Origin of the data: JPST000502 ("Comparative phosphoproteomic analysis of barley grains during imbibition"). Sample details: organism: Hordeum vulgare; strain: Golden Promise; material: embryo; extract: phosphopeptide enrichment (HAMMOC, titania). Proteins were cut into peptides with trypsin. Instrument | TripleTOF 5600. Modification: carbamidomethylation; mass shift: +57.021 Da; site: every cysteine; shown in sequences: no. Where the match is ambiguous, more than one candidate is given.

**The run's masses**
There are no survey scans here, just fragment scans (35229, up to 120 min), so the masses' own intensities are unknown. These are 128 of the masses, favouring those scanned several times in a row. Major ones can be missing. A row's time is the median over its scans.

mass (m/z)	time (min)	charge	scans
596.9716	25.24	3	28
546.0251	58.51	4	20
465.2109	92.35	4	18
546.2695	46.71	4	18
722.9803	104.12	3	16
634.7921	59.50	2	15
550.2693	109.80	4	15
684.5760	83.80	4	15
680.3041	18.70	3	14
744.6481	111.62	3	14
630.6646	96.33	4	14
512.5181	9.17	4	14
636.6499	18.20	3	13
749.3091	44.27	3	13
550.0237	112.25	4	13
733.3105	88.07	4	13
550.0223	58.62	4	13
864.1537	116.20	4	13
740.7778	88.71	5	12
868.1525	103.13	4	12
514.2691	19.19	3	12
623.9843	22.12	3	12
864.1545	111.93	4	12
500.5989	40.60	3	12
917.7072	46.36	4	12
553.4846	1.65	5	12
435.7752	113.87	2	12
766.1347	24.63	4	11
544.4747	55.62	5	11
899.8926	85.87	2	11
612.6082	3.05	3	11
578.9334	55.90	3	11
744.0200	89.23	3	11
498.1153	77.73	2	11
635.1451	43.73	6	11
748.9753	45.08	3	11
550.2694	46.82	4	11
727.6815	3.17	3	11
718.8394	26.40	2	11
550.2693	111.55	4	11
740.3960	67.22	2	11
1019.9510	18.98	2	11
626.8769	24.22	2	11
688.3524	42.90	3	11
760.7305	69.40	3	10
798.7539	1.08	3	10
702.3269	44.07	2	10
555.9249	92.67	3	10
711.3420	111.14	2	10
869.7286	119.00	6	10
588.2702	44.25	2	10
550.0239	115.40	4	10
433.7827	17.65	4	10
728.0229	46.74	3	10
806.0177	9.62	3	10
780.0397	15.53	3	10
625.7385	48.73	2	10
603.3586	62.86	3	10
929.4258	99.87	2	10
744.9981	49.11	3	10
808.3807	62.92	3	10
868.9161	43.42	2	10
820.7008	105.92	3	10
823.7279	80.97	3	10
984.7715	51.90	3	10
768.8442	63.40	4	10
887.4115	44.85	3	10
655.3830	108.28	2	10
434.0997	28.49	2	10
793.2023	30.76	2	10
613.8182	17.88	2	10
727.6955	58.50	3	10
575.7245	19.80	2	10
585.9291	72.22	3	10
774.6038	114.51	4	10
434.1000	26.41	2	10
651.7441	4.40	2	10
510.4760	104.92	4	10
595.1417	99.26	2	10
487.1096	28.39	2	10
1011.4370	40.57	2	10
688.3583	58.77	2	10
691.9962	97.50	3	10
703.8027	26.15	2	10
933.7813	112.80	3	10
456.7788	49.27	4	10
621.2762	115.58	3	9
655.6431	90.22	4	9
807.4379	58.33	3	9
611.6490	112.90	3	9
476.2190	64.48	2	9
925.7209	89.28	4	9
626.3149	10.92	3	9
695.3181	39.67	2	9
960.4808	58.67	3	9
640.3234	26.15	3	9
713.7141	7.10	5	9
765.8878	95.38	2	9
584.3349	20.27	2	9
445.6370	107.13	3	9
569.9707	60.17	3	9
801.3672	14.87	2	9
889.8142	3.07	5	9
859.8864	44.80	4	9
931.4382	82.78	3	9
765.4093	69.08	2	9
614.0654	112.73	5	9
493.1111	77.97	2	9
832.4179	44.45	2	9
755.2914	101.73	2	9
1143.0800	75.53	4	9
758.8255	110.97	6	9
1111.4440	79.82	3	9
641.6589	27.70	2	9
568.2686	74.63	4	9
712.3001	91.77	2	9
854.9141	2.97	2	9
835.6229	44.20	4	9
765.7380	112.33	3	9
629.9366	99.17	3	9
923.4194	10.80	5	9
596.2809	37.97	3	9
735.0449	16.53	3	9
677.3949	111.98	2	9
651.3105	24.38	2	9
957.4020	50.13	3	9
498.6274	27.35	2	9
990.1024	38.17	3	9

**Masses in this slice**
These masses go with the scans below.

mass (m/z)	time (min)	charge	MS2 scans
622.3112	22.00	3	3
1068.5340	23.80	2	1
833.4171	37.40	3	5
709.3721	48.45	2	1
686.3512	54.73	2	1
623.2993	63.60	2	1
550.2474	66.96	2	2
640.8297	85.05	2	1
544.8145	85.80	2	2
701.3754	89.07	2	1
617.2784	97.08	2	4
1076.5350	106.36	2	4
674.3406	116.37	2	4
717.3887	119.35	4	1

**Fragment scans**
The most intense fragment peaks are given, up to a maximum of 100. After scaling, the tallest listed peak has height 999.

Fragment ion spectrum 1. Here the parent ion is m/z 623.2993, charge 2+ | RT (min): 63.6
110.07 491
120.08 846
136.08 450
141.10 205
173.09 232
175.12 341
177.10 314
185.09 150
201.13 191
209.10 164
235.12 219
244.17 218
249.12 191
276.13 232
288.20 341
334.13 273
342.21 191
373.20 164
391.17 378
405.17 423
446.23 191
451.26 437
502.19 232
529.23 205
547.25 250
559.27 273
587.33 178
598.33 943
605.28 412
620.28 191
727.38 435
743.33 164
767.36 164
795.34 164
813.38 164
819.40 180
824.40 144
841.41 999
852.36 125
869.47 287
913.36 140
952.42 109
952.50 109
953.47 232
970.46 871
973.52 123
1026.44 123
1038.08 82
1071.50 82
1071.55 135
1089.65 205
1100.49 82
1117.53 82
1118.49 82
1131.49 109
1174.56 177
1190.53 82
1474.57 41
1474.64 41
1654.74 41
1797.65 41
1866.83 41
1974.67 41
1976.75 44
Candidates, best first:
* AGFENEFYLR, secure, 99%
Matched peaks: 841.41 y_6; 598.33 y_4; 970.46 y_7; 120.08 imm. F; 136.08 imm. Y; 451.26 y_3; 727.38 y_5; 405.17 b_4; 175.12 y_1; 288.20 y_2; 559.27 y_8(2+); 276.13 b_3; 502.19 b_5-17; 1174.56 y_9; 795.34 b_7; 824.40 y_6-17; 1100.49 y_8-17; 1117.53 y_8

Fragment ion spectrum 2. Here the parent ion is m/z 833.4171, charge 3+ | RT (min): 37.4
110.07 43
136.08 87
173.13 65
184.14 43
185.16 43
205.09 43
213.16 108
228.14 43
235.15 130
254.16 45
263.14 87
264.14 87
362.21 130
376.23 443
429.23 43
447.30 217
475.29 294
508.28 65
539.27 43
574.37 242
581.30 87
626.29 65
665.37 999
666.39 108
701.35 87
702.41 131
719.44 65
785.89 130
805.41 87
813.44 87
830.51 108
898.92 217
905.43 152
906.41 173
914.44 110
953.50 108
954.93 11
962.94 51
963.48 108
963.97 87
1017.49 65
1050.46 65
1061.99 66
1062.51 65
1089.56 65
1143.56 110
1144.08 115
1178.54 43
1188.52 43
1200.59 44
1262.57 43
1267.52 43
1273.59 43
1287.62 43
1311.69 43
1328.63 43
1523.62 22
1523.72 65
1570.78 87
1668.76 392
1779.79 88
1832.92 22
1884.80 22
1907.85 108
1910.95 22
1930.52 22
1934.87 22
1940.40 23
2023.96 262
Candidates, best first:
* LVYVVQQPGAQQHFAS[Phospho]PPPQAR, secure, 99%
Matched peaks: 665.37 y_6; 376.23 b_3; 1668.76 y_15; 475.29 b_4; 2023.96 y_18; 574.37 b_5; 447.30 a_4; 898.92 y_16(2+); 702.41 b_6; 235.15 int(VY-28); 362.21 int(VYV); 785.89 y_15-98(2+); 1144.08 y_21-98(2+); 1143.56 y_20(2+); 1907.85 y_17-17; 213.16 b_2; 963.48 y_18-98(2+); 1779.79 y_16-17; 136.08 imm. Y; 263.14 int(VY); 813.44 b_7-17; 1570.78 y_15-98; 1061.99 y_19(2+); 1050.46 y_9; 1089.56 y_10-98; 962.94 y_17(2+); 1311.69 b_12; 1832.92 b_17-98

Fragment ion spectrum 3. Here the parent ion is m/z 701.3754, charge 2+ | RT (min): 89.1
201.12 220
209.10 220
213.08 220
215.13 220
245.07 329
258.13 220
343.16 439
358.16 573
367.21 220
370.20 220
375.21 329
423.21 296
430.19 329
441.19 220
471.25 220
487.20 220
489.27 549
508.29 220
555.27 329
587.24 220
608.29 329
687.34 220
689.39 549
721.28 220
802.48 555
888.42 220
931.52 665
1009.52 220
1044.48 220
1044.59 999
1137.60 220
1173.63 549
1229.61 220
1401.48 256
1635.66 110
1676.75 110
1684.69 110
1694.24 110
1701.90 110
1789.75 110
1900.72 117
Candidates, best first:
* IDELELSINDLK, secure, 99%
Matched peaks: 1044.59 y_9; 931.52 y_8; 358.16 b_3; 802.48 y_7; 489.27 y_4; 689.39 y_6; 1173.63 y_10; 343.16 int(IND); 201.12 a_2; 471.25 b_4; 1009.52 b_9-18

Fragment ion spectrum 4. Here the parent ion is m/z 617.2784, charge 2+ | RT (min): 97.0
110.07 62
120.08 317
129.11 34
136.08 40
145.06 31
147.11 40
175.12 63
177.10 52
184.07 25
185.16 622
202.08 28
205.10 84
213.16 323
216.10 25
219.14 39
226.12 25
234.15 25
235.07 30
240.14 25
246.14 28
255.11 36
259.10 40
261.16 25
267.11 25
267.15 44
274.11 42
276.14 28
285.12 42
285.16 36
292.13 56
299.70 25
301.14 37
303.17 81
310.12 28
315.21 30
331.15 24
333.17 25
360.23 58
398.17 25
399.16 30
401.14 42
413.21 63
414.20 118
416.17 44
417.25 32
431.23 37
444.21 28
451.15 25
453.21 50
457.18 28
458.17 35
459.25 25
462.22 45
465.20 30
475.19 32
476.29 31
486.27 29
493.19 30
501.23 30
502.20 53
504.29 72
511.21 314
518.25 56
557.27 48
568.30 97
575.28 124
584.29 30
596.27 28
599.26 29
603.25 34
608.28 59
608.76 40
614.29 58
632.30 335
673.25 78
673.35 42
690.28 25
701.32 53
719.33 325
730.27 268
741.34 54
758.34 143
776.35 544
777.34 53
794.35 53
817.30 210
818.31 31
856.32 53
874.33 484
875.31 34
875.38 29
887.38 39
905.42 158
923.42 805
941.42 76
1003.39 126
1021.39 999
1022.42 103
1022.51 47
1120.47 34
Candidates, best first:
* LVFGSGGSQS[Phospho]SK, favoured, 70%
* LVFGSGGSQSS[Phospho]K, outside chance, 25%
Matched peaks for the leading candidate: 1021.39 y_10; 923.42 y_10-98; 185.16 a_2; 776.35 y_9-98; 874.33 y_9; 632.30 y_7-98; 719.33 y_8-98; 213.16 b_2; 120.08 imm. F; 511.21 y_10(2+); 730.27 y_7; 817.30 y_8; 1003.39 y_10-18; 575.28 y_6-98; 568.30 parent-98(2+); 205.10 int(FG); 303.17 y_3-98; 673.25 y_6; 504.29 b_5; 608.28 parent-18(2+); 360.23 b_3; 292.13 int(FGS); 518.25 y_5-98; 856.32 y_9-18; 502.20 y_10-18(2+); 1022.51 y_11-98; 462.22 y_10-98(2+); 401.14 y_3; 147.11 y_1; 259.10 int(GSGG); 608.76 parent-17(2+); 431.23 y_4-98; 1120.47 y_11; 417.25 b_4; 145.06 int(GS); 476.29 a_5; 486.27 b_5-18; 202.08 int(GSG); 234.15 y_2

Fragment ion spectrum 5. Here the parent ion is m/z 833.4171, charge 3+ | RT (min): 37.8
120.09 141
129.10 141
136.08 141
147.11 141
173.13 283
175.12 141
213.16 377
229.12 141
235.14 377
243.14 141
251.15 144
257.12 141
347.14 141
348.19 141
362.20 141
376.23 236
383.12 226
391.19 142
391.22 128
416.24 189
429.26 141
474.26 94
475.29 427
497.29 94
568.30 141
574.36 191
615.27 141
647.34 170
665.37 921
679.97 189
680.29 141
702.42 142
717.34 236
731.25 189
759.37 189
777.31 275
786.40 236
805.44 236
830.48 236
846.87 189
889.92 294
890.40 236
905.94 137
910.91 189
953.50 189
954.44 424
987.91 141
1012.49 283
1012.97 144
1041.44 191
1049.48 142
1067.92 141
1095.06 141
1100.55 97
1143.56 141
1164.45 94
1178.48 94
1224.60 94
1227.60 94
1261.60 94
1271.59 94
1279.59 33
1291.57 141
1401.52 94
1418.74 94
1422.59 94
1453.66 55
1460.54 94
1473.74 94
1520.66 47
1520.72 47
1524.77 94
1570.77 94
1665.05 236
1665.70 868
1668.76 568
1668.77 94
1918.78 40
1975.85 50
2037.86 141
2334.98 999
The same precursor as scan 2 and at about the same time. Shared peaks include scan 2's b_2, b_3, b_4, b_5, b_6, y_6, y_15 and y_20(2+).
Candidates, best first:
* LVYVVQQPGAQQHFAS[Phospho]PPPQAR, probable, 90%
Matched peaks: 665.37 y_6; 1668.76 y_15; 475.29 b_4; 954.44 y_17-17(2+); 213.16 b_2; 889.92 y_16-18(2+); 1012.49 y_18(2+); 376.23 b_3; 805.44 y_8-98; 830.48 b_7; 890.40 y_16-17(2+); 574.36 b_5; 702.42 b_6; 136.08 imm. Y; 257.12 int(GAQ); 1143.56 y_20(2+); 1473.74 y_14-98; 1570.77 y_15-98

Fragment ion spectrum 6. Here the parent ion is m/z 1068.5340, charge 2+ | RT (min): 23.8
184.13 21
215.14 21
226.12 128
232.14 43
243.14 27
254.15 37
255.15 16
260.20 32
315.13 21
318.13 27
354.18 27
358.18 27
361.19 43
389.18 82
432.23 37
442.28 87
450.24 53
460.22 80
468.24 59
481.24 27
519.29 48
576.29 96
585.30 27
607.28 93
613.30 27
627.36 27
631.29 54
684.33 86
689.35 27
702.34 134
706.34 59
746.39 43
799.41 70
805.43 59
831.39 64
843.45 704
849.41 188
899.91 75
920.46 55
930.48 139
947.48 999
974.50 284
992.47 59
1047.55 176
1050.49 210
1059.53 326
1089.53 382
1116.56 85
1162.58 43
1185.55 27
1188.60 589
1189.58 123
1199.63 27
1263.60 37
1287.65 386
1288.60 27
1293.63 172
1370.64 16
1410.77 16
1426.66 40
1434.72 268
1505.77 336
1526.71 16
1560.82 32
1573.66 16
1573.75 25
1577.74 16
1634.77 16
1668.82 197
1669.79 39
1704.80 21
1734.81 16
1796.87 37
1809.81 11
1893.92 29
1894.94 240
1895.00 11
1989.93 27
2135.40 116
Candidates, best first:
* ELPGAYAFVVDMPGLGSGDIK, secure, 99%
Matched peaks: 947.48 y_19(2+); 843.45 y_9; 1188.60 y_12; 1287.65 y_13; 1089.53 y_11; 1505.77 y_15; 1059.53 parent-18(2+); 974.50 y_10; 1434.72 y_14; 1668.82 y_16; 849.41 b_8; 1047.55 b_10; 1293.63 b_12; 930.48 b_9-18; 702.34 b_7; 226.12 int(PGA); 576.29 y_6; 607.28 int(PGAYAF); 684.33 b_7-18; 460.22 int(PGAYA); 831.39 b_8-18; 468.24 b_5; 450.24 b_5-18; 519.29 y_5; 1162.58 b_11; 746.39 y_8; 1796.87 y_18; 260.20 y_2; 1893.92 y_19; 613.30 b_6-18; 1989.93 b_20; 215.14 a_2; 1704.80 b_17

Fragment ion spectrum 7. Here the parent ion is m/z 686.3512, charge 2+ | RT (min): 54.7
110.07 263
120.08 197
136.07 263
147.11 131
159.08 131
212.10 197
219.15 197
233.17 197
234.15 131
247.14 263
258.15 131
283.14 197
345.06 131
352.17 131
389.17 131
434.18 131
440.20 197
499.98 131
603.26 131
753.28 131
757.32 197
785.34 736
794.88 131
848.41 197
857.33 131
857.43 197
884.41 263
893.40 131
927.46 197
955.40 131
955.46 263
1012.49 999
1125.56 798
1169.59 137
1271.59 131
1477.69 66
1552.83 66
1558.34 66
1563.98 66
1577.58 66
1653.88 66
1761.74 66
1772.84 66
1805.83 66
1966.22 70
Candidates, best first:
* VFLGAVSEYCVK, secure, 99%
Matched peaks: 1012.49 y_9; 1125.56 y_10; 785.34 y_6; 136.07 imm. Y; 247.14 b_2; 884.41 y_7; 955.46 y_8; 120.08 imm. F; 219.15 a_2; 147.11 y_1

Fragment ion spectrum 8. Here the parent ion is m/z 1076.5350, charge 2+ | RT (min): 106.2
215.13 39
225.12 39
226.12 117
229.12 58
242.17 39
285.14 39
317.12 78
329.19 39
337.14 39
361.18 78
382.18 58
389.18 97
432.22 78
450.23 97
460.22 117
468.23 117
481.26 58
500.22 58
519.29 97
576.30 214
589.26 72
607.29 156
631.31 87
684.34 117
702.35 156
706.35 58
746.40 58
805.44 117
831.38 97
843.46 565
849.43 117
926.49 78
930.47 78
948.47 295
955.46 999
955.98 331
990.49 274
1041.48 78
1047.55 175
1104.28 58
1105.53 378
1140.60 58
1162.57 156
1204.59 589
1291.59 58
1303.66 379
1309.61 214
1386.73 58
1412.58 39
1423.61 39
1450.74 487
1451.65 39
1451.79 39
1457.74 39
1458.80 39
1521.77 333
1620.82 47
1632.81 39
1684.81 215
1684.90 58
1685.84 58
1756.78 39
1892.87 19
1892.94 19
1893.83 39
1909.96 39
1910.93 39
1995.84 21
Compared with scan 6, the neutral mass is about 16.00 Da heavier. Recurring here: that scan's b_7, b_10, b_11, y_5, y_6, y_8 and y_9. Moved by the same mass: scan 6's b_12 to 1309.61, y_10 to 990.49, y_11 to 1105.53, y_12 to 1204.59, y_13 to 1303.66.
Candidates, best first:
* ELPGAYAFVVDM[Oxidation]PGLGSGDIK, secure, 99%
Matched peaks: 955.46 y_19(2+); 1204.59 y_12; 843.46 y_9; 1450.74 y_14; 1303.66 y_13; 1105.53 y_11; 1521.77 y_15; 948.47 b_9; 990.49 y_10; 1684.81 y_16; 576.30 y_6; 1309.61 b_12; 1047.55 b_10; 702.35 b_7; 1162.57 b_11; 226.12 int(PGA); 460.22 int(PGAYA); 684.34 b_7-18; 389.18 int(PGAY); 450.23 b_5-18; 519.29 y_5; 631.31 b_6; 926.49 y_10-64; 930.47 b_9-18; 382.18 int(YAF); 746.40 y_8; 1291.59 b_12-18; 1386.73 y_14-64; 1620.82 y_16-64; 225.12 b_2-18; 1909.96 y_19; 1892.87 b_19; 1892.94 y_19-17

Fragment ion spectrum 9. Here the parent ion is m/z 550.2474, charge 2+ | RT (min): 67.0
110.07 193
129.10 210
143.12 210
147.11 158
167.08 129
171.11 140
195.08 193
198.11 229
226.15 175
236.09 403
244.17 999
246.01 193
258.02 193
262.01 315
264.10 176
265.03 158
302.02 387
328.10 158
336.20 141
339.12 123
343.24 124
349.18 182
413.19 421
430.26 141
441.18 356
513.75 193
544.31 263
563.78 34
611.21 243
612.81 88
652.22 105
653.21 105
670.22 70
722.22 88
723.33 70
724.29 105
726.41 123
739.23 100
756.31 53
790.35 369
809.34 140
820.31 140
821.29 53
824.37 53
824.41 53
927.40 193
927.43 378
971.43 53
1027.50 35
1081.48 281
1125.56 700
Candidates, best first:
* QM[Oxidation]S[Phospho]INSVPK, probable, 95%
Matched peaks: 244.17 y_2; 544.31 y_5; 129.10 y_1-18; 147.11 y_1; 430.26 y_4; 343.24 y_3; 726.41 y_7-98; 652.22 b_5-18; 670.22 b_5; 971.43 y_8

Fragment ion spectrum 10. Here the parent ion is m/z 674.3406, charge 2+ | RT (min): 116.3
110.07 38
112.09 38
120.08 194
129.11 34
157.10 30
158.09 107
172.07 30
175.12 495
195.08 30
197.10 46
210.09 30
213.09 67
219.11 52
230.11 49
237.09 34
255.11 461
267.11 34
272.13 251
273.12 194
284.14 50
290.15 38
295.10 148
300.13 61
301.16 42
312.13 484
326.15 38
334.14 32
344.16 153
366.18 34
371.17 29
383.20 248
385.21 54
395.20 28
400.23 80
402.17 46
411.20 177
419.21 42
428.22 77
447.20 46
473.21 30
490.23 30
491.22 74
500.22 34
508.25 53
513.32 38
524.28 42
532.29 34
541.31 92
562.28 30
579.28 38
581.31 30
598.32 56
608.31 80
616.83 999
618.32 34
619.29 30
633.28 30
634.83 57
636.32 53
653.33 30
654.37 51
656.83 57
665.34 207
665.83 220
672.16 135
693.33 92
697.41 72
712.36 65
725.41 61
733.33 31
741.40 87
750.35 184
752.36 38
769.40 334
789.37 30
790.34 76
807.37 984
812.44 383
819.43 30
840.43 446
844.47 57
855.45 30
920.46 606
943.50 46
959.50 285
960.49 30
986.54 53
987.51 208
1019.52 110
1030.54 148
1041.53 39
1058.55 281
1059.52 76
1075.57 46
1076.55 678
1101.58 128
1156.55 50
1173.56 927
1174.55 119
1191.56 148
Candidates, best first:
* DRGVLGGGGAFADR, secure, 99%
Matched peaks: 616.83 y_13(2+); 807.37 y_9; 1173.56 b_13; 1076.55 y_12; 920.46 y_10; 175.12 y_1; 312.13 b_3-17; 255.11 b_2-17; 840.43 b_10; 812.44 a_10; 769.40 b_9; 959.50 a_11; 1058.55 b_12; 272.13 b_2; 665.83 parent-17(2+); 987.51 b_11; 665.34 parent-18(2+); 120.08 imm. F; 273.12 y_2-17; 750.35 y_8; 411.20 b_4-17; 344.16 y_3-17; 1030.54 a_12; 1019.52 y_11; 158.09 y_1-17; 541.31 b_5; 693.33 y_7; 741.40 a_9; 400.23 a_4; 608.31 y_13-17(2+); 428.22 b_4; 790.34 y_9-17; 1059.52 y_12-17; 491.22 y_4-17; 712.36 b_8; 598.32 b_6; 636.32 y_6; 508.25 y_4; 219.11 int(AF); 1156.55 b_13-17; 301.16 a_3; 524.28 b_5-17; 1041.53 b_12-17; 579.28 y_5; 290.15 y_2; 752.36 b_9-17; 334.14 int(FAD); 733.33 y_8-17; 172.07 int(GGG); 581.31 b_6-17; 789.37 y_9-18; 619.29 y_6-17

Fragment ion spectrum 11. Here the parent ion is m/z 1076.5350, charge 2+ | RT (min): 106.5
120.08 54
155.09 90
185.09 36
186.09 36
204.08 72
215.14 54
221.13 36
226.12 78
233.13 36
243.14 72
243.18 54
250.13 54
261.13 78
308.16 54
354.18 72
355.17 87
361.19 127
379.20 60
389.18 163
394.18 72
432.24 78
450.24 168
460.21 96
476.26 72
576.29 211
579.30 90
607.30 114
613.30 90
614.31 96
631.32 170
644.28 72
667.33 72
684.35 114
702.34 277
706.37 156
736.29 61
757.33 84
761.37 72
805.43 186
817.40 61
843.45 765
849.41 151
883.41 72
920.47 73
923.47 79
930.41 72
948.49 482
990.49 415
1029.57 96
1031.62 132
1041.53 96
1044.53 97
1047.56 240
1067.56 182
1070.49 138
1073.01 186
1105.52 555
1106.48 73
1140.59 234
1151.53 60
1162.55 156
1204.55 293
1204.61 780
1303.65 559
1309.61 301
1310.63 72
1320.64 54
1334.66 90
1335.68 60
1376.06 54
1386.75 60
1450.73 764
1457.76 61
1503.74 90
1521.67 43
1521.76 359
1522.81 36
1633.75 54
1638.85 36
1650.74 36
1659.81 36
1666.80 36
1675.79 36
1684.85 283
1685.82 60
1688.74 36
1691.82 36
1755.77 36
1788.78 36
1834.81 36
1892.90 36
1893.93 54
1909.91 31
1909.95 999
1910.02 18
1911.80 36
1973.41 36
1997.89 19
The same precursor as scan 8 and at about the same time. Recurring here: that scan's y_9, y_10, y_11, y_12, y_13, y_14, y_15 and y_19.
Candidates, best first:
* ELPGAYAFVVDM[Oxidation]PGLGSGDIK, secure, 98%
Matched peaks: 1909.95 y_19; 1204.61 y_12; 843.45 y_9; 1450.73 y_14; 1303.65 y_13; 1105.52 y_11; 948.49 b_9; 990.49 y_10; 1521.76 y_15; 1309.61 b_12; 1684.85 y_16; 702.34 b_7; 1047.56 b_10; 1140.59 y_12-64; 576.29 y_6; 631.32 b_6; 450.24 b_5-18; 849.41 b_8; 1044.53 parent-64(2+); 613.30 b_6-18; 1503.74 y_15-18; 432.24 y_4; 761.37 y_15(2+); 1457.76 y_15-64; 379.20 b_4-18; 120.08 imm. F; 215.14 a_2; 1666.80 y_16-18; 1892.90 b_19

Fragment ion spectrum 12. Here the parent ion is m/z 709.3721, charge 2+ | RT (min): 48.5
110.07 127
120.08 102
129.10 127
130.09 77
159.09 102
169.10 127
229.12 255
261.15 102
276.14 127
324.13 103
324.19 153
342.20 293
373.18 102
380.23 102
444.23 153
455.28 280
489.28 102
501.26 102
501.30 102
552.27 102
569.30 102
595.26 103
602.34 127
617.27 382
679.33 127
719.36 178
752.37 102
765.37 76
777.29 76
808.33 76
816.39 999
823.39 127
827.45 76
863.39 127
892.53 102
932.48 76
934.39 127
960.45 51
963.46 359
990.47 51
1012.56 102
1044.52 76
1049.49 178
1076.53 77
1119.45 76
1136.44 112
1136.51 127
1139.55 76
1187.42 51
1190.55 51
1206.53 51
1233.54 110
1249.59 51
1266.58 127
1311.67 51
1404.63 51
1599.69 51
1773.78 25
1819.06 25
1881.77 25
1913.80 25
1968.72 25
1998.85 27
Candidates, best first:
* EVLLFPAM[Oxidation]KPQE, secure, 99%
Matched peaks: 816.39 y_7; 963.46 y_8; 342.20 b_3; 455.28 b_4; 229.12 b_2; 324.19 b_3-18; 444.23 int(PAM[Oxidation]K); 120.08 imm. F; 373.18 y_3; 501.26 y_4; 1076.53 y_9

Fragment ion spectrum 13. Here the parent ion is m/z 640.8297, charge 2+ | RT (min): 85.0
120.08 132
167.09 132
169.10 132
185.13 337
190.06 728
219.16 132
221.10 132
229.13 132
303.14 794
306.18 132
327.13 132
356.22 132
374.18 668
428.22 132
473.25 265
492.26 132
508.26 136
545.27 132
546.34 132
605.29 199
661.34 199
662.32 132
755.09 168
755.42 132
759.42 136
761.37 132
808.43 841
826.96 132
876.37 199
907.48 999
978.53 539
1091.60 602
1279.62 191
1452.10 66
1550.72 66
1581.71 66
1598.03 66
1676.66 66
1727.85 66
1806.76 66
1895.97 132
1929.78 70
Candidates, best first:
* [Acetyl]-M[Oxidation]LAVFDQTVAK, secure, 99%
Matched peaks: 907.48 y_8; 808.43 y_7; 303.14 b_2; 190.06 b_1; 374.18 b_3; 1091.60 y_10; 978.53 y_9; 185.13 int(LA); 473.25 b_4; 661.34 y_6; 120.08 imm. F

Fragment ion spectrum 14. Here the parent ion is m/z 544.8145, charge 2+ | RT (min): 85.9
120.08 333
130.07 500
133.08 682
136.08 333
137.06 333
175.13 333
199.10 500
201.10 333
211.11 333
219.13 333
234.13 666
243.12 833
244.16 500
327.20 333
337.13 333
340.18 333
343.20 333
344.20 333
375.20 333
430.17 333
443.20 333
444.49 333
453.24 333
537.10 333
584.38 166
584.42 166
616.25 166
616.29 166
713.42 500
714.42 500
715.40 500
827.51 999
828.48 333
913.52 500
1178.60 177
Candidates, best first: no confident match

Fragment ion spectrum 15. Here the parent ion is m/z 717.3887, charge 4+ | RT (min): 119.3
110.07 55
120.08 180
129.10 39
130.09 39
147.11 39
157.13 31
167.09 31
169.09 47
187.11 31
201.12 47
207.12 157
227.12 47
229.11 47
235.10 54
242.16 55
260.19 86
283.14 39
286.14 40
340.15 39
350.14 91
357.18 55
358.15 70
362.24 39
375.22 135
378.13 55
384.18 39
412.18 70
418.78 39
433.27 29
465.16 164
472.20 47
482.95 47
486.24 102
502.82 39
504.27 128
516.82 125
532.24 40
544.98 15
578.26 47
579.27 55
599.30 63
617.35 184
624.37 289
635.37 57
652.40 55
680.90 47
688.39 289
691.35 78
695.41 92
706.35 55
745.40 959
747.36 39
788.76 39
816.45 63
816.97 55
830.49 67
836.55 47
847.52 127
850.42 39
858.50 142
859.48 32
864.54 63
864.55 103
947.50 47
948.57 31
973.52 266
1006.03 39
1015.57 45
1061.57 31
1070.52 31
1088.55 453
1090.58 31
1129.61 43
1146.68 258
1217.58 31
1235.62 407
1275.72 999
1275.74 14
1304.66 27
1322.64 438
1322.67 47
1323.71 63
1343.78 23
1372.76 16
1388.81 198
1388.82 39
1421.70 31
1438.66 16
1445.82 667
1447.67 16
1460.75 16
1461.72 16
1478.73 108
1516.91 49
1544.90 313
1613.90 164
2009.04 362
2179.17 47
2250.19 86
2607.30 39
Candidates, best first:
* RIRPEVIPANEIGVSFDDIGALEDIK, secure, 99%
Matched peaks: 1275.72 b_11; 745.40 y_7; 1445.82 b_13; 1088.55 y_10; 1322.64 y_12; 1235.62 y_11; 2009.04 b_18; 1544.90 b_14; 688.39 y_6; 973.52 y_9; 1146.68 b_10; 1388.81 b_12; 617.35 y_5; 120.08 imm. F; 465.16 int(SFDD); 1613.90 b_15-18; 858.50 y_8; 375.22 y_3; 504.27 y_4; 847.52 b_7-17; 516.82 b_9(2+); 1478.73 y_14; 2250.19 b_21; 260.19 y_2; 412.18 int(PANE); 816.45 b_15(2+); 864.54 b_7; 635.37 b_5-17; 357.18 int(NEI); 378.13 int(FDD); 652.40 b_5; 947.50 b_17(2+); 836.55 a_7; 2179.17 b_20; 286.14 int(DIG); 130.09 y_1-17; 147.11 y_1; 283.14 int(PAN); 2607.30 b_24; 187.11 int(VS); 1061.57 b_19(2+); 1070.52 y_10-18; 1217.58 y_11-18; 1421.70 y_13; 1304.66 y_12-18; 1460.75 y_14-18; 1461.72 y_14-17

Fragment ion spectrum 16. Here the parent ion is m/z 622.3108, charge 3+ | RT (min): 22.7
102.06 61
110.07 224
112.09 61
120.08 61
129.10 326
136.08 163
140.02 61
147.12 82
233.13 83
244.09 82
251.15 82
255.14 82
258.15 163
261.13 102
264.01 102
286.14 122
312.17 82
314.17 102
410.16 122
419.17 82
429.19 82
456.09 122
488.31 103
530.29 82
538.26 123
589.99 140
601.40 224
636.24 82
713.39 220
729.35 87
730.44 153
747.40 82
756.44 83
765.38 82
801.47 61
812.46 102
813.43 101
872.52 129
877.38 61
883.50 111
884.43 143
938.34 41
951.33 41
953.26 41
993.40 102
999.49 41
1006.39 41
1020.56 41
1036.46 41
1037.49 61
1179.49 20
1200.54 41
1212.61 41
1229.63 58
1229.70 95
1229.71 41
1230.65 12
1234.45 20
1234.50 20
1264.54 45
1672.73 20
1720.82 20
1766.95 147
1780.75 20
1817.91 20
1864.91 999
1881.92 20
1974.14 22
Candidates, best first:
* [Acetyl]-M[Oxidation]SGSAGSPPYAAELAAAKK, probable, 90%
Matched peaks: 1864.91 parent; 129.10 y_1-18; 601.40 y_6; 136.08 imm. Y; 730.44 y_7; 872.52 y_9; 488.31 y_5; 993.40 b_10; 1229.70 y_12; 636.24 b_7; 147.12 y_1; 801.47 y_8; 1264.54 b_13

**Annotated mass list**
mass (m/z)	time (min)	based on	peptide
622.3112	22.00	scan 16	[Acetyl]-M[Oxidation]SGSAGSPPYAAELAAAKK
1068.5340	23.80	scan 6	ELPGAYAFVVDMPGLGSGDIK
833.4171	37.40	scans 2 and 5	LVYVVQQPGAQQHFAS[Phospho]PPPQAR
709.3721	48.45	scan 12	EVLLFPAM[Oxidation]KPQE
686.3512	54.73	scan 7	VFLGAVSEYCVK
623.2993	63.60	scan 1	AGFENEFYLR
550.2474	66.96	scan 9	QM[Oxidation]S[Phospho]INSVPK
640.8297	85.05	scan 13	[Acetyl]-M[Oxidation]LAVFDQTVAK
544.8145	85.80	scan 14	unknown
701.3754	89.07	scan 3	IDELELSINDLK
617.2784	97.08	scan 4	LVFGSGGSQS[Phospho]SK (site uncertain)
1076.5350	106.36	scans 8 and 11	ELPGAYAFVVDM[Oxidation]PGLGSGDIK
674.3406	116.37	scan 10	DRGVLGGGGAFADR
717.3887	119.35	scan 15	RIRPEVIPANEIGVSFDDIGALEDIK